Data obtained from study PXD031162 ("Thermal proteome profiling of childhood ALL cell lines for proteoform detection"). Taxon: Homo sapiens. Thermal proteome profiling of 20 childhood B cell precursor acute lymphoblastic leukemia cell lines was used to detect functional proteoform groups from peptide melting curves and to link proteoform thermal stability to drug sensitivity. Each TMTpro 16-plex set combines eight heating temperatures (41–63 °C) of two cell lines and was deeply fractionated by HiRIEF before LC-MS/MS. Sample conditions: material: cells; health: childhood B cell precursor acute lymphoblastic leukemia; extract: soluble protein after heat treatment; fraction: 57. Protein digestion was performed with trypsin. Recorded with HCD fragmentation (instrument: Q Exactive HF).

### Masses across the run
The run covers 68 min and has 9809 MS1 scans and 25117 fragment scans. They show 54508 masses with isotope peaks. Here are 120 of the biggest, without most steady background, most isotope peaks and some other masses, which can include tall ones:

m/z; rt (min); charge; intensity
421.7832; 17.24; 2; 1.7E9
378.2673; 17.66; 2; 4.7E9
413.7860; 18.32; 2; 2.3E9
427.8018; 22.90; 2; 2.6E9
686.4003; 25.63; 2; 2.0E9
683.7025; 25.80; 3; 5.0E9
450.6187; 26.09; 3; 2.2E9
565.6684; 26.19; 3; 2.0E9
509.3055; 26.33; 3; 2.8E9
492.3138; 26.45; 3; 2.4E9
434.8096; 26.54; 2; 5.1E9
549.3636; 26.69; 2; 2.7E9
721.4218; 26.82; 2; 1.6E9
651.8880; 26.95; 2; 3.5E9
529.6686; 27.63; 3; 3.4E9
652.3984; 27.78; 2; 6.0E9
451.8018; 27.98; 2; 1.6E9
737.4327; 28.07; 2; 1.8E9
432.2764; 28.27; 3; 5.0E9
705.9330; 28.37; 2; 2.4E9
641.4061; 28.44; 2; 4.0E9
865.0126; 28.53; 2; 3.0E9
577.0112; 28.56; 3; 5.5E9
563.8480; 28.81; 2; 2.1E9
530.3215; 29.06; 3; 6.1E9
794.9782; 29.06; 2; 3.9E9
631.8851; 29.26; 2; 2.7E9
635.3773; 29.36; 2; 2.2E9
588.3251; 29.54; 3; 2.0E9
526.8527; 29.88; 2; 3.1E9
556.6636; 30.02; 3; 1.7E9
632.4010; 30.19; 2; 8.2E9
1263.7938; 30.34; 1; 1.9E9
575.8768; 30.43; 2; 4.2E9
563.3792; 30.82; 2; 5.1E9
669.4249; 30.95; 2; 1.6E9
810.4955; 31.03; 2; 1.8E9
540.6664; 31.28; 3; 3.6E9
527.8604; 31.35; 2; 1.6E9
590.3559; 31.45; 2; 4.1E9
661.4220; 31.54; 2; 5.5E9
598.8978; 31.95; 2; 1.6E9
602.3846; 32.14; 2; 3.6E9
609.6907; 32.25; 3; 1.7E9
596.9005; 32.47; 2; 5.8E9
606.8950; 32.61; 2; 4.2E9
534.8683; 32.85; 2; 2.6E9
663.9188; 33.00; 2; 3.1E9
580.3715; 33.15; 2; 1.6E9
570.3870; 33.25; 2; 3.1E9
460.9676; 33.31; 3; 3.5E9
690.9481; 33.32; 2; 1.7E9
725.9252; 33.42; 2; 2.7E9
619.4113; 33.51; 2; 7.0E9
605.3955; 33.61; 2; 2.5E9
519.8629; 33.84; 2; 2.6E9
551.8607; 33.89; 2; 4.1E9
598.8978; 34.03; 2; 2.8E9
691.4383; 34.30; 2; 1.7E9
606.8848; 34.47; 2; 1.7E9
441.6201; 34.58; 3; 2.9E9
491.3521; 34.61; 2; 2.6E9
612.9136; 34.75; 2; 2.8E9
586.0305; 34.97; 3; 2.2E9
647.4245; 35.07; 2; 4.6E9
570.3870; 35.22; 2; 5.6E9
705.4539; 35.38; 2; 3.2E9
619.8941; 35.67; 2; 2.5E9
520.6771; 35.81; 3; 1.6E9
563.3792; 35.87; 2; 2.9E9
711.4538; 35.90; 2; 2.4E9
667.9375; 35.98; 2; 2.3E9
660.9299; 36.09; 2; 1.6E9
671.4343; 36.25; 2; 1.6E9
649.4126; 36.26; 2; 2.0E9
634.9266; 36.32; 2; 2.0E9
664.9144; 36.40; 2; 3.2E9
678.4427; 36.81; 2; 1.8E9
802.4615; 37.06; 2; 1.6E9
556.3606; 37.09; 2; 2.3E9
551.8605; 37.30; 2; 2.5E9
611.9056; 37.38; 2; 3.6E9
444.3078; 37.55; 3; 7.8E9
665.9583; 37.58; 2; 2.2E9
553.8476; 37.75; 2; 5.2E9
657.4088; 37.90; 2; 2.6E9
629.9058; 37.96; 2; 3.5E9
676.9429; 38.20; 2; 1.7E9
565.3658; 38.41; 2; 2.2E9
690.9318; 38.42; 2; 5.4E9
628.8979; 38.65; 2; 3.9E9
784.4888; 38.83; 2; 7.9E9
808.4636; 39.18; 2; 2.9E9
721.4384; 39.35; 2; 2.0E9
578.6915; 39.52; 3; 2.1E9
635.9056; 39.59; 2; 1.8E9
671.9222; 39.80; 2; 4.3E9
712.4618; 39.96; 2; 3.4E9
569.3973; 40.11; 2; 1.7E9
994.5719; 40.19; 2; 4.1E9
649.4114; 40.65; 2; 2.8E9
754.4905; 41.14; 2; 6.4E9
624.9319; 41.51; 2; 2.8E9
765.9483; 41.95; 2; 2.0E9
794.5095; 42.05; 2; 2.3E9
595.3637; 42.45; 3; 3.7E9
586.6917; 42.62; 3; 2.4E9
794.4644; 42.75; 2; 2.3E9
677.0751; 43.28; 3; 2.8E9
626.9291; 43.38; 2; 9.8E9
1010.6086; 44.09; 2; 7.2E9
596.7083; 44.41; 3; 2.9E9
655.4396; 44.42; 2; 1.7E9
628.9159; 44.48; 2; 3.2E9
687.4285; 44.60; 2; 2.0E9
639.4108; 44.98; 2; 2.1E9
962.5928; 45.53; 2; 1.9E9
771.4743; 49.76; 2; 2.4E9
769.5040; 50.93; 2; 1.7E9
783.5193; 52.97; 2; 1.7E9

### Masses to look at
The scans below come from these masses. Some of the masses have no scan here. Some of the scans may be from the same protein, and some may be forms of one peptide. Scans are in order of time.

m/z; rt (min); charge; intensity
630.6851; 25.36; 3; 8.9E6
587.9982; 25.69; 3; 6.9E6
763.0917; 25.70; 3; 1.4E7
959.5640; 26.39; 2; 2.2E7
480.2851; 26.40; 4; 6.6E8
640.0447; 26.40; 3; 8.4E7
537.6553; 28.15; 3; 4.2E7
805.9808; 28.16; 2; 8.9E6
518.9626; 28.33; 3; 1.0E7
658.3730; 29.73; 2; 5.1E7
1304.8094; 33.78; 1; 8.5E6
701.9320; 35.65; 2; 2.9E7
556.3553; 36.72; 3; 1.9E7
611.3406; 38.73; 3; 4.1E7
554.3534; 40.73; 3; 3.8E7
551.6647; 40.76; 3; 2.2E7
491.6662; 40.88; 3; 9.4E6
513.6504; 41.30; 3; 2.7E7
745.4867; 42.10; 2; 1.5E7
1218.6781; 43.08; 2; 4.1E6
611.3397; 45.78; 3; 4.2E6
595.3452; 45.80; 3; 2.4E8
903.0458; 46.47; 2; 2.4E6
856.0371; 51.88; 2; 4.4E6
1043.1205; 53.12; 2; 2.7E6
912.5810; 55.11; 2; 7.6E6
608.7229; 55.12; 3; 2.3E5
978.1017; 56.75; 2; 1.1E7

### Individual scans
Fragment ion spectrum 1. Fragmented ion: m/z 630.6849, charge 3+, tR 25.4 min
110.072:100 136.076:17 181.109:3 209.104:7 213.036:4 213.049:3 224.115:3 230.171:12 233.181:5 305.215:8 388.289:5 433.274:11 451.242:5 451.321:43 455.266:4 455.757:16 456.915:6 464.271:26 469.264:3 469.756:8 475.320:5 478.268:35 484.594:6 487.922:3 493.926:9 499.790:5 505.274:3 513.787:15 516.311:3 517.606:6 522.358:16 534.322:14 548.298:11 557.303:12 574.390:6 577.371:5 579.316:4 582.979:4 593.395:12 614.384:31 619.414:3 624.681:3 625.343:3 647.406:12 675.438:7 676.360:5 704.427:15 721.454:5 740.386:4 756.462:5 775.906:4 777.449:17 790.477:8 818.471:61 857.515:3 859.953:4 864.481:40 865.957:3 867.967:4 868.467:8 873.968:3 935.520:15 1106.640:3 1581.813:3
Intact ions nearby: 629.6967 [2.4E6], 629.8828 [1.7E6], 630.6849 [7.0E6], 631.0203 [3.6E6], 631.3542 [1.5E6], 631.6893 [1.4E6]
Proposed peptides:
#1 (tmtpro)-QTIGNHASYYK(tmtpro) | secure
From: 26S proteasome non-ATPase regulatory subunit 13 (PSMD13, Q9UNM6)
Ion assignments: {"Imm-H": 110.072, "Imm-Y": 136.076, "internal HA-CO": 181.109, "internal HA": 209.104, "cleaved tag": 305.215, "b(1)": 433.274, "y(1)": 451.321, "b(6)-H2O++": 469.264, "b(6)-NH3++": 469.756, "b(6)++": 478.268, "b(7)-NH3++": 505.274, "b(7)++": 513.787, "b(2)-H2O": 516.311, "b(2)": 534.322, "b(8)-H2O++": 548.298, "b(8)++": 557.303, "y(2)": 614.384, "a(3)": 619.414, "p-H2O+++": 624.681, "b(3)": 647.406, "b(4)": 704.427, "y(3)": 777.449, "a(5)": 790.477, "b(5)": 818.471, "y(4)": 864.481, "y(5)": 935.520}

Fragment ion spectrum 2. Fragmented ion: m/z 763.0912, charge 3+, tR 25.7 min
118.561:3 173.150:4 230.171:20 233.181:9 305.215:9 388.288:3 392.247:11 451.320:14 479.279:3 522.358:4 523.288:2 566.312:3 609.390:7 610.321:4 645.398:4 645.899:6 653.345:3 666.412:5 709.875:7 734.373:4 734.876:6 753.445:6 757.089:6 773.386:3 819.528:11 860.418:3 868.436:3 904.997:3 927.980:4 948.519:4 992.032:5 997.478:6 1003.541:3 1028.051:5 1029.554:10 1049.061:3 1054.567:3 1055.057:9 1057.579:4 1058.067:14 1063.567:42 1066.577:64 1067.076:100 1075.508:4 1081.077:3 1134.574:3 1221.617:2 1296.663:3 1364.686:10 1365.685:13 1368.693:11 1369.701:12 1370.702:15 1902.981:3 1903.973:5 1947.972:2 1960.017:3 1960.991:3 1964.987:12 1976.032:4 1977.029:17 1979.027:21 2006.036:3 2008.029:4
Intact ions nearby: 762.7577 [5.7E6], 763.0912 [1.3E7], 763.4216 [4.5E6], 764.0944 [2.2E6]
Proposed peptides:
#1 (tmtpro)-SSSSSQESLNRPLSAK(tmtpro) isolated at M+1 | probable
From: CLIP-associating protein 1 (CLASP1, Q7Z460)
Ion assignments: {"cleaved tag": 305.215, "b(1)": 392.247, "y(1)": 451.320, "b(2)": 479.279, "y(2)": 522.358, "b(3)": 566.312, "y(3)": 609.390, "y(9)++": 645.398, "y(9)++ M+1": 645.899, "b(4)": 653.345, "b(11)++": 734.373, "b(11)++ M+1": 734.876, "p-NH3+++": 757.089, "y(5)": 819.528, "b(6)": 868.436, "b(7)": 997.478}

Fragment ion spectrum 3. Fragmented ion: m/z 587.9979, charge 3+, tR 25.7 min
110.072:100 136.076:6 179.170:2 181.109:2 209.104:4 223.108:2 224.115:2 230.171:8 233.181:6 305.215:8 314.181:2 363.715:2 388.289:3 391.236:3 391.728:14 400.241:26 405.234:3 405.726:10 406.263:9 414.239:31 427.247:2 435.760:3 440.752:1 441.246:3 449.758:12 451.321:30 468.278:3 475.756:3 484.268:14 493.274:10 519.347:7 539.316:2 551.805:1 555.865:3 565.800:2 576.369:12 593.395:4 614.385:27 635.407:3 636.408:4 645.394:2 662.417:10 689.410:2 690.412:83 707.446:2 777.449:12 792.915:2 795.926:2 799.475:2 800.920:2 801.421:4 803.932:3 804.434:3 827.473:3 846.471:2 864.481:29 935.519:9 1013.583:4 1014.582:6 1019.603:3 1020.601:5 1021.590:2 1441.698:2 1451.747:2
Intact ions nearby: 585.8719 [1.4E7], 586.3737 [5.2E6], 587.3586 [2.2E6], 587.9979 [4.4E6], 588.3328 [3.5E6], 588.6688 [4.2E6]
Compared with scan 1, the neutral mass is about 128.06 Da lighter. The peaks in common include that scan's y(1), y(2), y(3), y(4) and y(5). Shifted by that mass, divided by the ion's charge: scan 1's b(2) to 406.263 (b(1) here), b(3) to 519.347 (b(2) here), b(4) to 576.369 (b(3) here), b(5) to 690.412 (b(4) here), b(6)++ to 414.239 (b(5)++ here).
Proposed peptides:
#1 (tmtpro)-TIGNHASYYK(tmtpro) | secure
From: 26S proteasome non-ATPase regulatory subunit 13 (PSMD13, Q9UNM6)
Ion assignments: {"Imm-H": 110.072, "Imm-Y": 136.076, "internal HA-CO": 181.109, "internal HA": 209.104, "cleaved tag": 305.215, "b(5)-H2O++": 405.234, "b(5)-NH3++": 405.726, "b(1)": 406.263, "b(5)++": 414.239, "b(6)-H2O++": 440.752, "b(6)-NH3++": 441.246, "b(6)++": 449.758, "y(1)": 451.321, "b(7)-H2O++": 484.268, "b(7)++": 493.274, "b(2)": 519.347, "b(8)-H2O++": 565.800, "b(3)": 576.369, "y(2)": 614.385, "a(4)": 662.417, "b(4)": 690.412, "y(3)": 777.449, "a(5)": 799.475, "b(5)": 827.473, "y(4)-H2O": 846.471, "y(4)": 864.481, "y(5)": 935.519}

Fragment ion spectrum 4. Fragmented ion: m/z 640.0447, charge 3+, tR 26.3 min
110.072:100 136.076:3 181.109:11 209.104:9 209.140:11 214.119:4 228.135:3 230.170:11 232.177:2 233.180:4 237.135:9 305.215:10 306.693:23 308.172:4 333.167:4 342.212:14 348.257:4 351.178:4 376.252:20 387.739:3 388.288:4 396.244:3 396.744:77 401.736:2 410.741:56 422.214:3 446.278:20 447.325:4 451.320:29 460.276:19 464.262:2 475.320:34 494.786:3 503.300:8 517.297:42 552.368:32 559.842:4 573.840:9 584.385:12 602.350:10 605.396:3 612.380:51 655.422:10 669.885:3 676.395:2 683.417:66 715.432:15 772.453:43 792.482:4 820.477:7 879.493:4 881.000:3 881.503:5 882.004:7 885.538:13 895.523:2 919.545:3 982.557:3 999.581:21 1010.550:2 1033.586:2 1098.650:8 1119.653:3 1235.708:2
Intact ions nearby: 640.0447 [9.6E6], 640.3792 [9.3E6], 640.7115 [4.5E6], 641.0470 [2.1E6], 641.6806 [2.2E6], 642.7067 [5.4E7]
Proposed peptides:
#1 (tmtpro)-AVHAHVNLGYTK(tmtpro) | secure
From: Protein NipSnap homolog 3A (NIPSNAP3A, Q9UFN0)
Ion assignments: {"Imm-H": 110.072, "Imm-Y": 136.076, "internal HA-CO": 181.109, "internal HA": 209.104, "internal VH-CO": 209.140, "internal VN": 214.119, "internal NL": 228.135, "internal VH": 237.135, "cleaved tag": 305.215, "b(3)++": 306.693, "internal VHA": 308.172, "b(4)++": 342.212, "a(1)": 348.257, "internal HVN": 351.178, "b(1)": 376.252, "b(5)-H2O++": 401.736, "b(5)++": 410.741, "internal AHVN": 422.214, "a(2)": 447.325, "y(1)": 451.320, "b(6)++": 460.276, "internal HVNL": 464.262, "b(2)": 475.320, "b(7)++": 517.297, "y(2)": 552.368, "b(8)++": 573.840, "a(3)": 584.385, "b(9)++": 602.350, "b(3)": 612.380, "a(4)": 655.422, "b(4)": 683.417, "y(3)": 715.432, "y(4)": 772.453, "a(5)": 792.482, "b(5)": 820.477, "y(5)": 885.538, "b(6)": 919.545, "y(6)-NH3": 982.557, "y(6)": 999.581, "b(7)": 1033.586, "y(7)": 1098.650, "y(8)": 1235.708}

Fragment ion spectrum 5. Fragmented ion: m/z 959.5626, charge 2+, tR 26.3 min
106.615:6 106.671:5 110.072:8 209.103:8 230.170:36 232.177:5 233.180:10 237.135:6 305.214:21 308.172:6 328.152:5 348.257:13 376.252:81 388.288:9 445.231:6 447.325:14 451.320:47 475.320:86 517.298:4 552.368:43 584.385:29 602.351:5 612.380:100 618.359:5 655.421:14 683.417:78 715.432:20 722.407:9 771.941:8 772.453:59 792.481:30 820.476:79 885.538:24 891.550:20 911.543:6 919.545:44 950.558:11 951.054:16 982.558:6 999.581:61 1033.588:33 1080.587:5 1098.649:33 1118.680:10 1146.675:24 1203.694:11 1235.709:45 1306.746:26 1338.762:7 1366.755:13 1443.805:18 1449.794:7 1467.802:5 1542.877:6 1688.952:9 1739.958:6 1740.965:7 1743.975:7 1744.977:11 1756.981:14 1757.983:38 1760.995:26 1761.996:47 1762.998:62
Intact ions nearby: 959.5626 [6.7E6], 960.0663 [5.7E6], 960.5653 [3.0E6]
Same neutral mass as scan 4, at another charge and at about the same time. Recurring here: that scan's y(1), y(2), y(3), y(4), y(5), y(6), y(7) and y(8).
Proposed peptides:
#1 (tmtpro)-AVHAHVNLGYTK(tmtpro) | secure
From: Protein NipSnap homolog 3A (NIPSNAP3A, Q9UFN0)
Ion assignments: {"Imm-H": 110.072, "internal HA": 209.103, "internal VH": 237.135, "cleaved tag": 305.214, "internal VHA": 308.172, "a(1)": 348.257, "b(1)": 376.252, "internal VHAH": 445.231, "a(2)": 447.325, "y(1)": 451.320, "b(2)": 475.320, "b(7)++": 517.298, "y(2)": 552.368, "a(3)": 584.385, "b(9)++": 602.351, "b(3)": 612.380, "y(8)++": 618.359, "a(4)": 655.421, "b(4)": 683.417, "y(3)": 715.432, "y(10)++": 722.407, "y(11)++": 771.941, "y(4)": 772.453, "a(5)": 792.481, "b(5)": 820.476, "y(5)": 885.538, "a(6)": 891.550, "b(6)": 919.545, "p-H2O++": 950.558, "p-NH3++": 951.054, "y(6)-NH3": 982.558, "y(6)": 999.581, "b(7)": 1033.588, "y(7)": 1098.649, "a(8)": 1118.680, "b(8)": 1146.675, "b(9)": 1203.694, "y(8)": 1235.709, "y(9)": 1306.746, "a(10)": 1338.762, "b(10)": 1366.755, "y(10)": 1443.805, "b(11)-H2O": 1449.794, "b(11)": 1467.802, "y(11)": 1542.877}

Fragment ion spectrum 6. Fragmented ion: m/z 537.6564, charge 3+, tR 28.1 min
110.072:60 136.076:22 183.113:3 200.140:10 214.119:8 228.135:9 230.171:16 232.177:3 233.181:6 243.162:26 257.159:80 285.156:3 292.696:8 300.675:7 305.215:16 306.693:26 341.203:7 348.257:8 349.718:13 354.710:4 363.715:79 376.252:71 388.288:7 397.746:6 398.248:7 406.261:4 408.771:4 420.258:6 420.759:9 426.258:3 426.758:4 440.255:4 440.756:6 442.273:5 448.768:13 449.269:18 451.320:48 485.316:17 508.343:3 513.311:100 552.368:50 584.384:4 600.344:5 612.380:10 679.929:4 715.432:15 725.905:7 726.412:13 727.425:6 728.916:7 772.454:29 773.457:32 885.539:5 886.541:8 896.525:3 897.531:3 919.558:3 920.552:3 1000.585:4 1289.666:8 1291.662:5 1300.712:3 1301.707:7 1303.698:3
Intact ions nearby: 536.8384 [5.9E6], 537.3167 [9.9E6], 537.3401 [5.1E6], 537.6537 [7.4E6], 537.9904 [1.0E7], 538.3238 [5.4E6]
Against scan 5, the neutral mass is about 307.16 Da lighter. Shared peaks include scan 5's b(1), y(1), y(2), y(3), y(4) and y(5). Moved by the same mass, divided by the ion's charge: scan 5's b(5) to 513.311 (b(2) here), b(6) to 612.380 (b(3) here), b(7)++ to 363.715 (b(4)++ here), b(9) to 896.525 (b(6) here), b(9)++ to 448.768 (b(6)++ here).
Proposed peptides:
#1 (tmtpro)-AHVNLGYTK(tmtpro) | secure
From: Protein NipSnap homolog 3A (NIPSNAP3A, Q9UFN0) (or a close relative)
Ion assignments: {"Imm-H": 110.072, "Imm-Y": 136.076, "internal NL-CO": 200.140, "internal VN": 214.119, "internal NL": 228.135, "b(2)++": 257.159, "internal NLG": 285.156, "cleaved tag": 305.215, "b(3)++": 306.693, "a(1)": 348.257, "b(4)-H2O++": 354.710, "b(4)++": 363.715, "b(1)": 376.252, "b(5)++": 420.258, "b(6)-NH3++": 440.255, "b(6)++": 448.768, "y(1)": 451.320, "a(2)": 485.316, "b(2)": 513.311, "y(2)": 552.368, "a(3)": 584.384, "b(3)": 612.380, "y(3)": 715.432, "y(4)": 772.454, "y(5)": 885.539, "b(6)": 896.525, "b(6) M+1": 897.531}

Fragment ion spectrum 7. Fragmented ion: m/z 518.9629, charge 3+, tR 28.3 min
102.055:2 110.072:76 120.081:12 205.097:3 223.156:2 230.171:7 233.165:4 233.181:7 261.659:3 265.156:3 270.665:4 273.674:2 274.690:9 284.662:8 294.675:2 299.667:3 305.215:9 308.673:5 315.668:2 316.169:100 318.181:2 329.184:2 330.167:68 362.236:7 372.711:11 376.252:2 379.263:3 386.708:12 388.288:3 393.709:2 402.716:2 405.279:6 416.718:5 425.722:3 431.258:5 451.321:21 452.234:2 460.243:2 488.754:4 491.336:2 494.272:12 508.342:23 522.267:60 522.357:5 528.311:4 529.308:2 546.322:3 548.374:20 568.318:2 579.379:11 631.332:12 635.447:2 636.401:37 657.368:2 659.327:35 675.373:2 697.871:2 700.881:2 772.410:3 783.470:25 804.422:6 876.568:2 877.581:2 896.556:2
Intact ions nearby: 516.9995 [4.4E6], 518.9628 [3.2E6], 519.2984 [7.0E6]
Proposed peptides:
#1 (tmtpro)-GC(cam)HLFGAGK(tmtpro) | secure
From: Citron Rho-interacting kinase (CIT, O14578)
Ion assignments: {"Imm-H": 110.072, "Imm-F": 120.081, "internal FG": 205.097, "cleaved tag": 305.215, "internal LFG": 318.181, "b(3)++": 330.167, "b(1)": 362.236, "b(4)++": 386.708, "y(1)": 451.321, "b(5)++": 460.243, "b(6)++": 488.754, "a(2)": 494.272, "y(2)": 508.342, "b(2)": 522.267, "y(3)": 579.379, "a(3)": 631.332, "y(4)": 636.401, "b(3)": 659.327, "b(4)": 772.410, "y(5)": 783.470, "y(6)": 896.556}

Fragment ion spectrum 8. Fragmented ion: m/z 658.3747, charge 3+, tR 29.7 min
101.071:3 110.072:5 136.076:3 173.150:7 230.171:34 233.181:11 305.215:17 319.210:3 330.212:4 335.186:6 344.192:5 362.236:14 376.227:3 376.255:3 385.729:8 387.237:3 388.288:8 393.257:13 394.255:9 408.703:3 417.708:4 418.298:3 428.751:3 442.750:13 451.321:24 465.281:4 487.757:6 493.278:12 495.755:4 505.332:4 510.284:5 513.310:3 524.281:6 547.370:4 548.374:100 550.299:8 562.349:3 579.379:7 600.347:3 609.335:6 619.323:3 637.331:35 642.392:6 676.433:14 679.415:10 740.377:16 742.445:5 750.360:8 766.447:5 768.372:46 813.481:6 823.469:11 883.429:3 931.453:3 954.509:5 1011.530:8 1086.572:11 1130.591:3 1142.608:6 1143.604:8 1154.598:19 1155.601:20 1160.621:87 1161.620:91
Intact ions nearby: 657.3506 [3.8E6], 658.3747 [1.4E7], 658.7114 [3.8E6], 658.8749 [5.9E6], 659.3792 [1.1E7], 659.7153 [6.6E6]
Proposed peptides:
#1 (tmtpro)-ISHQNYIAYQK(tmtpro) | secure
From: Ubiquitin carboxyl-terminal hydrolase 48 (USP48, Q86UV5)
Ion assignments: {"Imm-Q": 101.071, "Imm-H": 110.072, "Imm-Y": 136.076, "cleaved tag": 305.215, "b(4)++": 385.729, "b(1)": 418.298, "b(5)++": 442.750, "y(1)": 451.321, "b(2)": 505.332, "b(6)++": 524.281, "y(2)-NH3": 562.349, "y(2)": 579.379, "b(3)": 642.392, "y(3)": 742.445, "y(4)": 813.481, "b(7)-NH3": 1143.604}

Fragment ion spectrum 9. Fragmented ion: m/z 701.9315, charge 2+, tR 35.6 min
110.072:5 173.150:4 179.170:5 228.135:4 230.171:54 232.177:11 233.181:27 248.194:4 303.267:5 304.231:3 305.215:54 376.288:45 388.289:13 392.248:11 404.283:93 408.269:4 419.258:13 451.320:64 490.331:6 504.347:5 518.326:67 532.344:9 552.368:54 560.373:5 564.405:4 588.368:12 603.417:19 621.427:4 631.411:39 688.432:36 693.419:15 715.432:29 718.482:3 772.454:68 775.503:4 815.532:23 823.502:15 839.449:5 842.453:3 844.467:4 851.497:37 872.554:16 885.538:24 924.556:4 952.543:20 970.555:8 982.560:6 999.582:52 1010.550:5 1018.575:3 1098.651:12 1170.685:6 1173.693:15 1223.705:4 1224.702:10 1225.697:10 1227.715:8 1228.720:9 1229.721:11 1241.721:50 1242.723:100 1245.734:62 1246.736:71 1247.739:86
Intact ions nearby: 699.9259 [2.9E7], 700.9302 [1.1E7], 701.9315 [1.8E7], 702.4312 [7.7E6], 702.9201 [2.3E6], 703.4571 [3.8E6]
Relative to scan 6, the neutral mass is about 208.10 Da lighter. The peaks in common include that scan's y(1), y(2), y(3), y(4) and y(5). Moved by the same mass: that scan's b(3) to 404.283 (b(1) here), b(6) to 688.432 (b(4) here).
Proposed peptides:
#1 (tmtpro)-VNLGYTK(tmtpro) | secure
From: Protein NipSnap homolog 3A (NIPSNAP3A, Q9UFN0) (or a close relative)
Ion assignments: {"internal NL": 228.135, "cleaved tag": 305.215, "a(1)": 376.288, "b(1)": 404.283, "y(1)": 451.320, "a(2)": 490.331, "b(2)": 518.326, "y(2)": 552.368, "a(3)": 603.417, "b(3)": 631.411, "b(4)": 688.432, "p-NH3++": 693.419, "y(3)": 715.432, "y(4)": 772.454, "a(5)": 823.502, "b(5)": 851.497, "y(5)": 885.538, "b(6)": 952.543, "y(6)-NH3": 982.560, "y(6)": 999.582}

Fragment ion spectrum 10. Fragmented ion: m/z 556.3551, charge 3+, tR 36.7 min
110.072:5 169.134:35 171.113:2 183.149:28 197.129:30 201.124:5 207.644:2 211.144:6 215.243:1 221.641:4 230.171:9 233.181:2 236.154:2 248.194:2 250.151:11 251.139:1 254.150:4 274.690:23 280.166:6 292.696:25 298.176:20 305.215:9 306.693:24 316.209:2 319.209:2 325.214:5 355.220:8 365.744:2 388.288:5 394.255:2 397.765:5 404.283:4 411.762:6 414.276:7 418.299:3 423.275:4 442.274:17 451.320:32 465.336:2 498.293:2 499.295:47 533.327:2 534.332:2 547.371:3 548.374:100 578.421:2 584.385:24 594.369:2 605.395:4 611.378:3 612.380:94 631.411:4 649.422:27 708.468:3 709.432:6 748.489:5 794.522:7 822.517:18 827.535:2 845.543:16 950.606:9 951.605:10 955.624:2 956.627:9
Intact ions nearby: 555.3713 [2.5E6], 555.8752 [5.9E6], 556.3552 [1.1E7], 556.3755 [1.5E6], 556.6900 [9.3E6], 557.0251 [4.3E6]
Proposed peptides:
#1 (tmtpro)-HGIPIPVTPK(tmtpro) | secure
From: Argininosuccinate synthase (ASS1, P00966)
Ion assignments: {"Imm-H": 110.072, "internal PV-CO": 169.134, "internal GI": 171.113, "internal IP-CO": 183.149, "internal PV": 197.129, "internal VT": 201.124, "internal IP": 211.144, "b(1)++": 221.641, "b(2)++": 250.151, "y(2)++": 274.690, "internal PVT-H2O": 280.166, "internal PVT": 298.176, "cleaved tag": 305.215, "b(3)++": 306.693, "y(3)-H2O++": 316.209, "y(3)++": 325.214, "b(4)++": 355.220, "y(4)-H2O++": 365.744, "b(5)++": 411.762, "a(1)": 414.276, "y(5)++": 423.275, "b(1)": 442.274, "y(1)": 451.320, "b(2)": 499.295, "y(2)": 548.374, "a(3)": 584.385, "b(3)-H2O": 594.369, "b(3)": 612.380, "y(3)-H2O": 631.411, "y(3)": 649.422, "b(4)": 709.432, "y(4)": 748.489, "a(5)": 794.522, "b(5)": 822.517, "y(5)-H2O": 827.535, "y(5)": 845.543}

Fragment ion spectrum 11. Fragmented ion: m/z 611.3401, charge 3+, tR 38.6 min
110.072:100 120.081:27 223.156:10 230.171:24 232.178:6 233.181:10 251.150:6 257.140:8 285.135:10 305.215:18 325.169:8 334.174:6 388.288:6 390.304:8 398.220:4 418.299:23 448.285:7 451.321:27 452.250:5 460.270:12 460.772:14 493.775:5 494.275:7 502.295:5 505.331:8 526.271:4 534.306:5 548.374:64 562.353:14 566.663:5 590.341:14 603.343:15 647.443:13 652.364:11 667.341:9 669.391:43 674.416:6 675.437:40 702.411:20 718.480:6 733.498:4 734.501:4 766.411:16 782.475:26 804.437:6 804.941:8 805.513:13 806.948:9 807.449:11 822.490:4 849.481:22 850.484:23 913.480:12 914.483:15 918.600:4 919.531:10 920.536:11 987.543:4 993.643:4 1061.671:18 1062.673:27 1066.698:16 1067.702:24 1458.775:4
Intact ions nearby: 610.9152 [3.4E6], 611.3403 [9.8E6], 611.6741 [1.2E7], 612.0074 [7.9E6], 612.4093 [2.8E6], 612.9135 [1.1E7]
Proposed peptides:
#1 (tmtpro)-M(ox)NTVFHIW(diox)K(tmtpro) | probable
From: Protein NipSnap homolog 3A (NIPSNAP3A, Q9UFN0)
Ion assignments: {"Imm-H": 110.072, "Imm-F": 120.081, "cleaved tag": 305.215, "internal FHI": 398.220, "y(1)": 451.321, "b(1)": 452.250, "y(4)++": 460.270, "y(4)++ M+1": 460.772, "b(2)-CH4SO": 502.295, "b(3)-CH4SO": 603.343, "y(2)-NH3": 652.364, "b(3)": 667.341, "y(2)": 669.391, "b(4)-CH4SO": 702.411, "b(4)": 766.411, "y(3)": 782.475, "b(5)-CH4SO": 849.481, "b(5)-CH4SO M+1": 850.484, "b(5)": 913.480, "y(4)": 919.531}

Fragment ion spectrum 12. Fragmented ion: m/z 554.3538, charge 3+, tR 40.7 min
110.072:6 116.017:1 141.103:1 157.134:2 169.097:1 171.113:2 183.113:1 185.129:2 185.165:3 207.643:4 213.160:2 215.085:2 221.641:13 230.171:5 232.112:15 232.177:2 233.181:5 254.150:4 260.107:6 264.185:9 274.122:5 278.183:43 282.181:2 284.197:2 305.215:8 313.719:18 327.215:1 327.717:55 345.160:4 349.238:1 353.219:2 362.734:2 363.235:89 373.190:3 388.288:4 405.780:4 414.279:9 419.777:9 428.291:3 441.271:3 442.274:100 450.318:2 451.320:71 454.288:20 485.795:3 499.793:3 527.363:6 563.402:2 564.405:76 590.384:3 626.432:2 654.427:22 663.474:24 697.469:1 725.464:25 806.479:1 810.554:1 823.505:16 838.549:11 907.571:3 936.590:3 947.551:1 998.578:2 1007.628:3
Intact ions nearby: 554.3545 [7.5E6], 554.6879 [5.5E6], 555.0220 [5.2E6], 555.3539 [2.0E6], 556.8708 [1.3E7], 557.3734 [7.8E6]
Proposed peptides:
#1 (tmtpro)-HIVALC(cam)VLK(tmtpro) | secure
From: Hypoxanthine-guanine phosphoribosyltransferase (HPRT1, P00492)
Ion assignments: {"Imm-H": 110.072, "internal AL-CO": 157.134, "internal VA": 171.113, "internal AL": 185.129, "internal IV-CO": 185.165, "internal IV": 213.160, "b(1)++": 221.641, "internal C(cam)V-CO": 232.112, "internal C(cam)V": 260.107, "internal LC(cam)": 274.122, "b(2)++": 278.183, "internal IVA": 284.197, "cleaved tag": 305.215, "b(3)++": 327.717, "internal ALC(cam)": 345.160, "b(4)++": 363.235, "internal LC(cam)V": 373.190, "a(1)": 414.279, "b(5)++": 419.777, "b(1)": 442.274, "y(1)": 451.320, "b(6)++": 499.793, "a(2)": 527.363, "y(2)": 564.405, "a(3)": 626.432, "b(3)": 654.427, "y(3)": 663.474, "a(4)": 697.469, "b(4)": 725.464, "y(4)-NH3": 806.479, "a(5)": 810.554, "y(4)": 823.505, "b(5)": 838.549, "y(5)": 936.590, "b(6)": 998.578, "y(6)": 1007.628}

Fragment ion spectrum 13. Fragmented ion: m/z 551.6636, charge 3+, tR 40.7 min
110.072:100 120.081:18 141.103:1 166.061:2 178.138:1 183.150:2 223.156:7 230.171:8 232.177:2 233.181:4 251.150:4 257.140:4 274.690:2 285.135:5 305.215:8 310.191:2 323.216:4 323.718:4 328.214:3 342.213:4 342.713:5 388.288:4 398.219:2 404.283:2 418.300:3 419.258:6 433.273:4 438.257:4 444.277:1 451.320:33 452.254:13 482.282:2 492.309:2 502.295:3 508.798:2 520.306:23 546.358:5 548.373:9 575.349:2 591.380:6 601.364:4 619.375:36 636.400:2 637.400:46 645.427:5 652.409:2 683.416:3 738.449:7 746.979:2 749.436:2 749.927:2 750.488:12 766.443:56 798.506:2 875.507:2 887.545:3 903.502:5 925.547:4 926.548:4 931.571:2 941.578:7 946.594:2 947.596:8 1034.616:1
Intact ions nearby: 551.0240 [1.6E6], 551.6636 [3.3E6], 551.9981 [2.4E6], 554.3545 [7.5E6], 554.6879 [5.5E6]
Proposed peptides:
#1 (tmtpro)-NTVFHIWK(tmtpro) | secure
From: Protein NipSnap homolog 3A (NIPSNAP3A, Q9UFN0)
Ion assignments: {"Imm-H": 110.072, "Imm-F": 120.081, "internal HI-CO": 223.156, "internal HI": 251.150, "internal FH-CO": 257.140, "internal FH": 285.135, "cleaved tag": 305.215, "internal FHI": 398.219, "b(1)": 419.258, "y(4)++": 444.277, "y(1)": 451.320, "b(5)++": 452.254, "a(2)": 492.309, "b(2)-H2O": 502.295, "b(6)++": 508.798, "b(2)": 520.306, "a(3)": 591.380, "b(3)-H2O": 601.364, "b(3)": 619.375, "y(2)": 637.400, "a(4)": 738.449, "y(3)": 750.488, "b(4)": 766.443, "a(5)": 875.507, "y(4)": 887.545, "b(5)": 903.502, "y(5)": 1034.616}

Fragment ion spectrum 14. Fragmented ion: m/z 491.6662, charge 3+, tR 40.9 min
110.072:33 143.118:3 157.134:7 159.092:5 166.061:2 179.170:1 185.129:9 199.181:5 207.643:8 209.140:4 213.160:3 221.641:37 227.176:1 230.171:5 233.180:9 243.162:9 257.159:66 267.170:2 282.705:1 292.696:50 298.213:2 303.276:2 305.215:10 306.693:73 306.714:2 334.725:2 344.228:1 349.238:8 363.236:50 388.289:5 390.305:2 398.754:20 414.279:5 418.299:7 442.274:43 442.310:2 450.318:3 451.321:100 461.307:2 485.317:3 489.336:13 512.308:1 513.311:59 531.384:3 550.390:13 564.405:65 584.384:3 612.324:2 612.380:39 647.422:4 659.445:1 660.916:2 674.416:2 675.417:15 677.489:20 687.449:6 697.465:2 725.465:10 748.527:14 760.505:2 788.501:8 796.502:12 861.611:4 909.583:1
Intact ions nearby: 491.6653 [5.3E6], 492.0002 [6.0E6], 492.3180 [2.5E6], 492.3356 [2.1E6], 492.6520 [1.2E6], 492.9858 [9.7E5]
Proposed peptides:
#1 (tmtpro)-HAVLALLK(tmtpro) | secure
From: Tuberin (TSC2, P49815)
Ion assignments: {"Imm-H": 110.072, "internal LA-CO": 157.134, "internal LA": 185.129, "internal LL-CO": 199.181, "internal VL": 213.160, "b(1)++": 221.641, "internal LL": 227.176, "b(2)++": 257.159, "y(2)++": 282.705, "internal LAL": 298.213, "cleaved tag": 305.215, "b(3)++": 306.693, "b(4)++": 363.236, "b(5)++": 398.754, "a(1)": 414.279, "b(1)": 442.274, "y(1)": 451.321, "a(2)": 485.317, "b(2)": 513.311, "y(2)": 564.405, "a(3)": 584.384, "b(3)": 612.380, "y(3)": 677.489, "a(4)": 697.465, "b(4)": 725.465, "y(4)": 748.527, "b(5)": 796.502, "y(5)": 861.611, "b(6)": 909.583}

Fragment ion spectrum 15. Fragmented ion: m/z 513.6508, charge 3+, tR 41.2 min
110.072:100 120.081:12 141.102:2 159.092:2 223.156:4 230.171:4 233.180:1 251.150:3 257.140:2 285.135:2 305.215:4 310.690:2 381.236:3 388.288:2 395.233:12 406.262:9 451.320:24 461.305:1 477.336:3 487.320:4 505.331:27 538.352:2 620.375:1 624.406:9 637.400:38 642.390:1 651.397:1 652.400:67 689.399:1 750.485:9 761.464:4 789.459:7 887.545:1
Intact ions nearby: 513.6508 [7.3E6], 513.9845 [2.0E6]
Relative to scan 13, the neutral mass is about 114.04 Da lighter. Recurring here: that scan's y(1), y(2), y(3) and y(4). Shifted by that mass, divided by the ion's charge: scan 13's b(2) to 406.262 (b(1) here), b(3) to 505.331 (b(2) here), b(4) to 652.400 (b(3) here), b(5) to 789.459 (b(4) here), b(5)++ to 395.233 (b(4)++ here).
Proposed peptides:
#1 (tmtpro)-TVFHIWK(tmtpro) | secure
From: Protein NipSnap homolog 3A (NIPSNAP3A, Q9UFN0)
Ion assignments: {"Imm-H": 110.072, "Imm-F": 120.081, "Imm-W": 159.092, "internal HI-CO": 223.156, "internal HI": 251.150, "internal FH-CO": 257.140, "internal FH": 285.135, "cleaved tag": 305.215, "y(2)-NH3++": 310.690, "b(4)++": 395.233, "b(1)": 406.262, "y(1)": 451.320, "a(2)": 477.336, "b(2)-H2O": 487.320, "b(2)": 505.331, "y(2)-NH3": 620.375, "a(3)": 624.406, "y(2)": 637.400, "b(3)": 652.400, "y(3)": 750.485, "a(4)": 761.464, "b(4)": 789.459, "y(4)": 887.545}

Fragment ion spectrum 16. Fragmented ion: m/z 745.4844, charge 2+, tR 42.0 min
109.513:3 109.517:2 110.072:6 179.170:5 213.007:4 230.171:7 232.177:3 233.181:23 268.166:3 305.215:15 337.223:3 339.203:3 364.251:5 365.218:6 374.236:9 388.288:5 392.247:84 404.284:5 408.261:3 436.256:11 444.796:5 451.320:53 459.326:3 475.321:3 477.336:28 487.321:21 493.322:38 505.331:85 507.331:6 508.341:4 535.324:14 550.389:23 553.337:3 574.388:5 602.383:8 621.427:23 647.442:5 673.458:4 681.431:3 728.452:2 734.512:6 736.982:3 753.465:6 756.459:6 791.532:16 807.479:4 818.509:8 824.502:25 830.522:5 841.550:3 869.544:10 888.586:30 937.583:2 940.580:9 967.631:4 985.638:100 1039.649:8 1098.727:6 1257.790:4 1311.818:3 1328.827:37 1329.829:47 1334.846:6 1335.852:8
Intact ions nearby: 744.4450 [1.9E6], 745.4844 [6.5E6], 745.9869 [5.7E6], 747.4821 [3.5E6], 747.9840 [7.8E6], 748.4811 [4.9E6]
Proposed peptides:
#1 (tmtpro)-SLPPGLAVK(tmtpro) | secure
From: Large ribosomal subunit protein eL38 (RPL38, P63173)
Ion assignments: {"internal PGL": 268.166, "cleaved tag": 305.215, "internal PGLA": 339.203, "a(1)": 364.251, "internal LPPG": 365.218, "b(1)": 392.247, "internal PPGLA": 436.256, "y(6)++": 444.796, "y(1)": 451.320, "a(2)": 477.336, "b(2)-H2O": 487.321, "y(7)++": 493.322, "b(2)": 505.331, "internal PPGLAV": 535.324, "y(2)": 550.389, "a(3)": 574.388, "b(3)": 602.383, "y(3)": 621.427, "b(4)-H2O": 681.431, "y(4)": 734.512, "b(5)": 756.459, "y(5)": 791.532, "a(6)": 841.550, "b(6)": 869.544, "y(6)": 888.586, "b(7)": 940.580, "y(7)": 985.638, "b(8)": 1039.649, "y(8)": 1098.727}

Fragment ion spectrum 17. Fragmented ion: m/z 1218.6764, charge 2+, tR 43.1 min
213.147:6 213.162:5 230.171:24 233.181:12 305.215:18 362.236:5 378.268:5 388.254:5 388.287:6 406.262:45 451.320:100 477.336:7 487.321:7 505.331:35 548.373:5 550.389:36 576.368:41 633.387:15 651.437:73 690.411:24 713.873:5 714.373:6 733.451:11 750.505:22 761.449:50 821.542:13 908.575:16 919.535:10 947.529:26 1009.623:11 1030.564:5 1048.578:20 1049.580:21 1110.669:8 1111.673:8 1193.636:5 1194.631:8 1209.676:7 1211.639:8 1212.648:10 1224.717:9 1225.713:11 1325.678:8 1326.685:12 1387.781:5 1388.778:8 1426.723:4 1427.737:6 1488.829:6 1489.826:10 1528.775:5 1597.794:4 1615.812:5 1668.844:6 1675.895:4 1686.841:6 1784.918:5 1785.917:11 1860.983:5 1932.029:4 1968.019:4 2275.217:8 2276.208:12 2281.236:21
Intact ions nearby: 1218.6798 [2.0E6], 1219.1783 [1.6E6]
Proposed peptides:
#1 (tmtpro)-TVAGGAWTYNTTSAVTVK(tmtpro) isolated at M+1 | probable
From: Large ribosomal subunit protein eL43 (RPL37A, P61513)
Ion assignments: {"cleaved tag": 305.215, "a(1)": 378.268, "b(1)": 406.262, "y(1)": 451.320, "a(2)": 477.336, "b(2)-H2O": 487.321, "b(2)": 505.331, "a(3)": 548.373, "y(2)": 550.389, "b(3)": 576.368, "b(4)": 633.387, "y(3)": 651.437, "b(5)": 690.411, "a(6)": 733.451, "y(4)": 750.505, "b(6)": 761.449, "y(5)": 821.542, "y(6)": 908.575, "a(7)": 919.535, "b(7)": 947.529, "y(7)": 1009.623, "b(8)-H2O": 1030.564, "b(8)": 1048.578, "b(8) M+1": 1049.580, "y(8)": 1110.669, "y(8) M+1": 1111.673, "b(9)-H2O": 1193.636, "b(9)-H2O M+1": 1194.631, "b(9)": 1211.639, "b(9) M+1": 1212.648, "y(9)": 1224.717, "y(9) M+1": 1225.713, "b(10)": 1325.678, "b(10) M+1": 1326.685, "y(10)": 1387.781, "y(10) M+1": 1388.778, "b(11)": 1426.723, "b(11) M+1": 1427.737, "y(11)": 1488.829, "y(11) M+1": 1489.826, "b(13)-NH3": 1597.794, "b(15)": 1784.918, "b(15) M+1": 1785.917, "b(17)-NH3": 1968.019}

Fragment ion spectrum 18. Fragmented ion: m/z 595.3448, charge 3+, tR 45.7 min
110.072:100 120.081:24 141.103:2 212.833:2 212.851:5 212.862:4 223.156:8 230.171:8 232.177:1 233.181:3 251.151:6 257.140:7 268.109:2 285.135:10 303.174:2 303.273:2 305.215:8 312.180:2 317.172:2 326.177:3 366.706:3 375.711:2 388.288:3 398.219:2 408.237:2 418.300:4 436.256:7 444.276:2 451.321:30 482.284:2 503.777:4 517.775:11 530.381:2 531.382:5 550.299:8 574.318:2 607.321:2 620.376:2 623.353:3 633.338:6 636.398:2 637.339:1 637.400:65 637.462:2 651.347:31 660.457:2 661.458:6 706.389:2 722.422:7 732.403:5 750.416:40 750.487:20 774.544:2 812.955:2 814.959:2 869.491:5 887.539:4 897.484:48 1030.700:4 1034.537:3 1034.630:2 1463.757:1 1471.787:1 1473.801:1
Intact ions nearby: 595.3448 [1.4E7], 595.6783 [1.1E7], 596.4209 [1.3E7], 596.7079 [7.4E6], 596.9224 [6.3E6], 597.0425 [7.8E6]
Against scan 13, this peptide measures about 131.04 Da heavier. Recurring here: scan 13's y(1), y(2), y(3), y(4) and y(4)++. Moved by the same mass: that scan's b(1) to 550.299 (b(2) here), b(2) to 651.347 (b(3) here), b(3) to 750.416 (b(4) here), b(4) to 897.484 (b(5) here), b(5) to 1034.537 (b(6) here).
Proposed peptides:
#1 (tmtpro)-MNTVFHIWK(tmtpro) | secure
From: Protein NipSnap homolog 3A (NIPSNAP3A, Q9UFN0)
Ion assignments: {"Imm-H": 110.072, "Imm-F": 120.081, "internal HI-CO": 223.156, "internal HI": 251.151, "internal FH-CO": 257.140, "internal FH": 285.135, "cleaved tag": 305.215, "internal FHI": 398.219, "b(1)": 436.256, "y(4)++": 444.276, "y(1)": 451.321, "b(6)++": 517.775, "b(2)": 550.299, "b(7)++": 574.318, "y(2)-NH3": 620.376, "a(3)": 623.353, "b(3)-H2O": 633.338, "y(2)": 637.400, "b(3)": 651.347, "a(4)": 722.422, "b(4)-H2O": 732.403, "b(4)": 750.416, "y(3)": 750.487, "a(5)": 869.491, "y(4)": 887.539, "b(5)": 897.484, "b(6)": 1034.537}

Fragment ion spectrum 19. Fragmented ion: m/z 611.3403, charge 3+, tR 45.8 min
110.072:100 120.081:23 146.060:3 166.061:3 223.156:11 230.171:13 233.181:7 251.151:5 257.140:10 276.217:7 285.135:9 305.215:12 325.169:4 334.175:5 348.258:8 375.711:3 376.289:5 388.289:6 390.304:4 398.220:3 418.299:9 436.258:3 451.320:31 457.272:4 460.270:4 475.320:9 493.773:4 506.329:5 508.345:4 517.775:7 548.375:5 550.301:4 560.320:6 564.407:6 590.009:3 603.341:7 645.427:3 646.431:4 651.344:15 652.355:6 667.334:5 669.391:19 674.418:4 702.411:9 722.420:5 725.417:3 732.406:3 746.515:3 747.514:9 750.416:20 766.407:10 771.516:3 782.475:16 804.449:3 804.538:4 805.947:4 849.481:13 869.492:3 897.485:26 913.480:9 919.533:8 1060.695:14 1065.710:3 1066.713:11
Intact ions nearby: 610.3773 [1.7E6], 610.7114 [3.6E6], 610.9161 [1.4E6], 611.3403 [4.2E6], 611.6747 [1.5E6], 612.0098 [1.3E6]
Same precursor as scan 11, but 7 min later. The peaks in common include scan 11's b(4), b(5), y(1), y(2), y(3), y(4) and y(4)++.
Proposed peptides:
#1 (tmtpro)-M(ox)NTVFHIW(diox)K(tmtpro) | probable
From: Protein NipSnap homolog 3A (NIPSNAP3A, Q9UFN0)
Ion assignments: {"Imm-H": 110.072, "Imm-F": 120.081, "cleaved tag": 305.215, "internal FHI": 398.220, "y(1)": 451.320, "y(4)++": 460.270, "p-CH4SO+++": 590.009, "b(3)-CH4SO": 603.341, "y(2)": 669.391, "b(4)-CH4SO": 702.411, "b(4)": 766.407, "y(3)": 782.475, "b(5)-CH4SO": 849.481, "b(5)": 913.480, "y(4)": 919.533}

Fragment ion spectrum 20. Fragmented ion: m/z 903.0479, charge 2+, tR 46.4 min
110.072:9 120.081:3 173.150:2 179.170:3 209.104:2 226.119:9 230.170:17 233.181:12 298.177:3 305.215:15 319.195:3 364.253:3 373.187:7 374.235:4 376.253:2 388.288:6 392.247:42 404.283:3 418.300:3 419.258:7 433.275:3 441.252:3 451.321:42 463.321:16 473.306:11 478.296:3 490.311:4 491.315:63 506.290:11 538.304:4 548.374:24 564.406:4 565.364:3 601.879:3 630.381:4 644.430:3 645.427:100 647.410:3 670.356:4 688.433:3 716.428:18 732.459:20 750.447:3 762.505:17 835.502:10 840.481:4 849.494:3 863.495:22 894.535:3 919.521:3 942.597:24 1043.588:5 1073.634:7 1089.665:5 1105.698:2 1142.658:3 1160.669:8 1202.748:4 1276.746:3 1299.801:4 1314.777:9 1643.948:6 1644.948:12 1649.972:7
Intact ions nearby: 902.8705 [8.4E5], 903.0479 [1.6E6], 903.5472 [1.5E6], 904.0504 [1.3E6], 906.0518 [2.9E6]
Proposed peptides:
#1 (tmtpro)-NSPPPFVPTLK(tmtpro) | secure
From: Citron Rho-interacting kinase (CIT, O14578)
Ion assignments: {"Imm-F": 120.081, "cleaved tag": 305.215, "b(1)": 419.258, "y(1)": 451.321, "a(2)": 478.296, "b(2)": 506.290, "y(2)": 564.406, "y(8)++": 601.879, "y(4)": 762.505, "p-NH3++": 894.535, "b(7)": 1043.588, "y(7)": 1105.698, "y(8)": 1202.748, "y(9)": 1299.801}

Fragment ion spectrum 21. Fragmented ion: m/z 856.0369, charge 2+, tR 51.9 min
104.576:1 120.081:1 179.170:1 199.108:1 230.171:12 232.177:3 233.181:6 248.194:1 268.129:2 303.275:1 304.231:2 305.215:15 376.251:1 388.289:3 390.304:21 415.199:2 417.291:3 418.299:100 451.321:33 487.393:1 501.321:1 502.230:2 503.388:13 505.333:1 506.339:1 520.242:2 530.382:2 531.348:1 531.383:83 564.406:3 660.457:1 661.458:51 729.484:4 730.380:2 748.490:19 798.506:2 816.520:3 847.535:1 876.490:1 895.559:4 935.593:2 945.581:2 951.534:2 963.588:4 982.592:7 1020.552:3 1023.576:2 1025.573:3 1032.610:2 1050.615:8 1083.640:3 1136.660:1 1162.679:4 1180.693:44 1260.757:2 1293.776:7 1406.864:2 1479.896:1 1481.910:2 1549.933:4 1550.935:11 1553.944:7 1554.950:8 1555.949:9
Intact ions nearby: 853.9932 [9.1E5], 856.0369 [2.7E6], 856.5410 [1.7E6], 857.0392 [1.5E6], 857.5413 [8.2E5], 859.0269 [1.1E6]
Proposed peptides:
#1 (tmtpro)-LIPTSFSPLK(tmtpro) | secure
From: Protein NipSnap homolog 3A (NIPSNAP3A, Q9UFN0)
Ion assignments: {"Imm-F": 120.081, "internal PT": 199.108, "cleaved tag": 305.215, "a(1)": 390.304, "b(1)": 418.299, "y(1)": 451.321, "a(2)": 503.388, "internal PTSFS": 520.242, "b(2)": 531.383, "y(2)": 564.406, "y(3)": 661.458, "b(4)": 729.484, "y(4)": 748.490, "b(5)-H2O": 798.506, "b(5)": 816.520, "y(5)": 895.559, "a(6)": 935.593, "b(6)-H2O": 945.581, "b(6)": 963.588, "y(6)": 982.592, "b(7)-H2O": 1032.610, "b(7)": 1050.615, "y(7)": 1083.640, "y(8)-H2O": 1162.679, "y(8)": 1180.693, "b(9)": 1260.757, "y(9)": 1293.776}

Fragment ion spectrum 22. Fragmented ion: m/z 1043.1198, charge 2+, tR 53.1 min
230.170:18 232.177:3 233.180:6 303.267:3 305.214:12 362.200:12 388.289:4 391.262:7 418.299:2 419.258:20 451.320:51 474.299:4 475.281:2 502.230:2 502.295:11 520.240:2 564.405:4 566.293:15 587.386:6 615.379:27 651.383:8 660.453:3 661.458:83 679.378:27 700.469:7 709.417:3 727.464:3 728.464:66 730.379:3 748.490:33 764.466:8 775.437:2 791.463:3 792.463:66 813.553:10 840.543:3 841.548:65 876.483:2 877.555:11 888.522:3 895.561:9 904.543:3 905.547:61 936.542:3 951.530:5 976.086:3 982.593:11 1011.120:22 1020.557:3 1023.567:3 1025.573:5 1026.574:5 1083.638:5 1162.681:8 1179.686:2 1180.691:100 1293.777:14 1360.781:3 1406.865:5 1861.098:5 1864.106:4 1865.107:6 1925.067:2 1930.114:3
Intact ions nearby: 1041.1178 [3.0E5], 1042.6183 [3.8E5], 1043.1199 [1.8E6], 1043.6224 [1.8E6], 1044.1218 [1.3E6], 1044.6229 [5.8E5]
Compared with scan 21, the neutral mass is about 374.17 Da heavier. The peaks in common include scan 21's y(2), y(3), y(4), y(5), y(6), y(7), y(8) and y(9). Shifted by that mass: scan 21's b(1) to 792.463 (b(4) here), b(2) to 905.547 (b(5) here).
Proposed peptides:
#1 (tmtpro)-NM(ox)LLIPTSFSPLK(tmtpro) | secure
From: Protein NipSnap homolog 3A (NIPSNAP3A, Q9UFN0)
Ion assignments: {"cleaved tag": 305.214, "a(1)": 391.262, "b(1)": 419.258, "y(1)": 451.320, "b(2)-CH4SO": 502.295, "internal PTSFS": 520.240, "y(2)": 564.405, "b(2)": 566.293, "b(3)-CH4SO": 615.379, "a(3)": 651.383, "y(3)": 661.458, "b(3)": 679.378, "b(4)-CH4SO": 728.464, "y(4)": 748.490, "a(4)": 764.466, "b(4)-NH3": 775.437, "b(4)": 792.463, "b(5)-CH4SO": 841.548, "y(5)-H2O": 877.555, "b(5)-NH3": 888.522, "y(5)": 895.561, "b(5)": 905.547, "y(6)": 982.593, "p-CH4SO++": 1011.120, "y(7)": 1083.638, "y(8)-H2O": 1162.681, "y(8)": 1180.691, "y(9)": 1293.777, "b(10)-CH4SO": 1360.781, "y(10)": 1406.865}

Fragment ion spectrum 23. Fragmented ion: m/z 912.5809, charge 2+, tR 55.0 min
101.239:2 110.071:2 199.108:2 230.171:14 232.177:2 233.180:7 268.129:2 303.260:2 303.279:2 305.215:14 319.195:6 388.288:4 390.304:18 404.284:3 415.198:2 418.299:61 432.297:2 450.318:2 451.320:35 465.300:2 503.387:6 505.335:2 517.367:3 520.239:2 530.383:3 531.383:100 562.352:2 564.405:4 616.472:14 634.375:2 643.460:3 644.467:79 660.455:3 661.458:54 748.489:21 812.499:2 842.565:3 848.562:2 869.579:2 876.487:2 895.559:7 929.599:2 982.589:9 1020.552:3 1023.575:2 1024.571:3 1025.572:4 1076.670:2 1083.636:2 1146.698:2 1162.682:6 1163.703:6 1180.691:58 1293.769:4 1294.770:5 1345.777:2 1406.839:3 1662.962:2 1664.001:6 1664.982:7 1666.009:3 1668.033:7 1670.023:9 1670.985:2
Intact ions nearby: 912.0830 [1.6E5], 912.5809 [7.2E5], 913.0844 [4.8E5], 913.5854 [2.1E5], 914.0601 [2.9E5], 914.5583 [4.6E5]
Compared with scan 21, this peptide measures about 113.09 Da heavier. Shared peaks include scan 21's y(2), y(3), y(4), y(5), y(6), y(7), y(8) and y(9). Moved by the same mass: that scan's b(4) to 842.565 (b(5) here), b(5) to 929.599 (b(6) here), b(6) to 1076.670 (b(7) here), b(7) to 1163.703 (b(8) here).
Proposed peptides:
#1 (tmtpro)-LLIPTSFSPLK(tmtpro) | secure
From: Protein NipSnap homolog 3A (NIPSNAP3A, Q9UFN0)
Ion assignments: {"internal PT": 199.108, "cleaved tag": 305.215, "a(1)": 390.304, "b(1)": 418.299, "y(1)": 451.320, "a(2)": 503.387, "internal PTSFS": 520.239, "b(2)": 531.383, "y(2)": 564.405, "a(3)": 616.472, "b(3)": 644.467, "y(3)": 661.458, "y(4)": 748.489, "b(5)": 842.565, "y(5)": 895.559, "b(6)": 929.599, "y(6)": 982.589, "b(7)": 1076.670, "y(7)": 1083.636, "y(8)-H2O": 1162.682, "b(8)": 1163.703, "y(8)": 1180.691, "y(9)": 1293.769, "y(9) M+1": 1294.770}

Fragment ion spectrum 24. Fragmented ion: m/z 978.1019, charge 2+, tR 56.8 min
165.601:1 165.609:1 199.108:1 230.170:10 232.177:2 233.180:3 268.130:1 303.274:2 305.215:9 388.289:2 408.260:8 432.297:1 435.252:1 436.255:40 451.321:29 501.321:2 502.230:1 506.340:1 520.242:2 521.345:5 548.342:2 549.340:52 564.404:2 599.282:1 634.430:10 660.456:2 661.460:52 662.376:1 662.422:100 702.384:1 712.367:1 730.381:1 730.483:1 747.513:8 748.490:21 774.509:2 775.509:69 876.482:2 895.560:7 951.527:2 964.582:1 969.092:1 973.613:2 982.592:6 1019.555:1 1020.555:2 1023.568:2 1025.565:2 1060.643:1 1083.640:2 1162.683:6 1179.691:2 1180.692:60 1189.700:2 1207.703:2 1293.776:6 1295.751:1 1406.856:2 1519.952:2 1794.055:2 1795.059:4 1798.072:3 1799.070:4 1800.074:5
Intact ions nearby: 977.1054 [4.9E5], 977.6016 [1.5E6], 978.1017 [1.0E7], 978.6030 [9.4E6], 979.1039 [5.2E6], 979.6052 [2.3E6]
Against scan 23, the neutral mass is about 131.04 Da heavier. Recurring here: scan 23's y(2), y(3), y(4), y(5), y(6), y(7), y(8) and y(9). Moved by the same mass: that scan's b(1) to 549.340 (b(2) here), b(2) to 662.422 (b(3) here), b(3) to 775.509 (b(4) here), b(5) to 973.613 (b(6) here), b(6) to 1060.643 (b(7) here).
Proposed peptides:
#1 (tmtpro)-MLLIPTSFSPLK(tmtpro) | secure
From: Protein NipSnap homolog 3A (NIPSNAP3A, Q9UFN0)
Ion assignments: {"internal PT": 199.108, "cleaved tag": 305.215, "a(1)": 408.260, "b(1)": 436.255, "y(1)": 451.321, "internal PTSFS": 520.242, "a(2)": 521.345, "b(2)": 549.340, "y(2)": 564.404, "a(3)": 634.430, "y(3)": 661.460, "b(3)": 662.422, "y(4)-H2O": 730.483, "a(4)": 747.513, "y(4)": 748.490, "b(4)": 775.509, "y(5)": 895.560, "y(6)-H2O": 964.582, "p-H2O++": 969.092, "b(6)": 973.613, "y(6)": 982.592, "b(7)": 1060.643, "y(7)": 1083.640, "y(8)-H2O": 1162.683, "y(8)": 1180.692, "b(8)-H2O": 1189.700, "b(8)": 1207.703, "y(9)": 1293.776, "y(10)": 1406.856, "y(11)": 1519.952}

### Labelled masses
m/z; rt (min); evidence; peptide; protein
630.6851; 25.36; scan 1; (tmtpro)-QTIGNHASYYK(tmtpro); PSMD13
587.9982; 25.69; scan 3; (tmtpro)-TIGNHASYYK(tmtpro); PSMD13
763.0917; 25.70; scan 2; (tmtpro)-SSSSSQESLNRPLSAK(tmtpro) isolated at M+1; CLASP1
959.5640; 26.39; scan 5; (tmtpro)-AVHAHVNLGYTK(tmtpro); NIPSNAP3A
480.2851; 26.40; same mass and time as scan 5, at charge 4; (tmtpro)-AVHAHVNLGYTK(tmtpro); NIPSNAP3A
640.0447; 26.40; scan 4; (tmtpro)-AVHAHVNLGYTK(tmtpro); NIPSNAP3A
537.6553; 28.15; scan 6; (tmtpro)-AHVNLGYTK(tmtpro); NIPSNAP3A (or a close relative)
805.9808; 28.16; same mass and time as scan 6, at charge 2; (tmtpro)-AHVNLGYTK(tmtpro); NIPSNAP3A (or a close relative)
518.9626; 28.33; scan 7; (tmtpro)-GC(cam)HLFGAGK(tmtpro); CIT
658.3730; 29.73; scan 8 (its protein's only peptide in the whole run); (tmtpro)-ISHQNYIAYQK(tmtpro); USP48 (rests on one peptide)
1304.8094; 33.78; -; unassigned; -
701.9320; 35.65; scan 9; (tmtpro)-VNLGYTK(tmtpro); NIPSNAP3A (or a close relative)
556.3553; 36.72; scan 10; (tmtpro)-HGIPIPVTPK(tmtpro); ASS1
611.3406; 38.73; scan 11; (tmtpro)-M(ox)NTVFHIW(diox)K(tmtpro); NIPSNAP3A
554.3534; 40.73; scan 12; (tmtpro)-HIVALC(cam)VLK(tmtpro); HPRT1
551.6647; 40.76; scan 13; (tmtpro)-NTVFHIWK(tmtpro); NIPSNAP3A
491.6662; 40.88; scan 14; (tmtpro)-HAVLALLK(tmtpro); TSC2
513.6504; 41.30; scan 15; (tmtpro)-TVFHIWK(tmtpro); NIPSNAP3A
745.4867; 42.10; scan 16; (tmtpro)-SLPPGLAVK(tmtpro); RPL38
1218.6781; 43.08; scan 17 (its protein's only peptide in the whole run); (tmtpro)-TVAGGAWTYNTTSAVTVK(tmtpro) isolated at M+1; RPL37A (rests on one peptide)
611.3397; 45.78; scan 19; (tmtpro)-M(ox)NTVFHIW(diox)K(tmtpro); NIPSNAP3A
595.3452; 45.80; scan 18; (tmtpro)-MNTVFHIWK(tmtpro); NIPSNAP3A
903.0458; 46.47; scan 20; (tmtpro)-NSPPPFVPTLK(tmtpro); CIT
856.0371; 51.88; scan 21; (tmtpro)-LIPTSFSPLK(tmtpro); NIPSNAP3A
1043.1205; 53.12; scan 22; (tmtpro)-NM(ox)LLIPTSFSPLK(tmtpro); NIPSNAP3A
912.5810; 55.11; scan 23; (tmtpro)-LLIPTSFSPLK(tmtpro); NIPSNAP3A
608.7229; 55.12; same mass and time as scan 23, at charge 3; (tmtpro)-LLIPTSFSPLK(tmtpro); NIPSNAP3A
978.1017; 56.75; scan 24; (tmtpro)-MLLIPTSFSPLK(tmtpro); NIPSNAP3A

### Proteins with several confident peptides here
- Scans 1 and 3: 2 peptides of 26S proteasome non-ATPase regulatory subunit 13 (PSMD13, Q9UNM6). These scans cover residues 164-174 of its 376 residues.
- Scans 4, 5, 6, 9, 11, 13, 15, 18, 19, 21, 22, 23 and 24: 10 peptides of Protein NipSnap homolog 3A (NIPSNAP3A, Q9UFN0). These scans cover residues 81-89, 168-179 and 235-247 of its 247 residues. 2 of the peptides could also come from a close relative.
- Scans 7 and 20: 2 peptides of Citron Rho-interacting kinase (CIT, O14578). These scans cover residues 370-380 and 1687-1695 of its 2027 residues.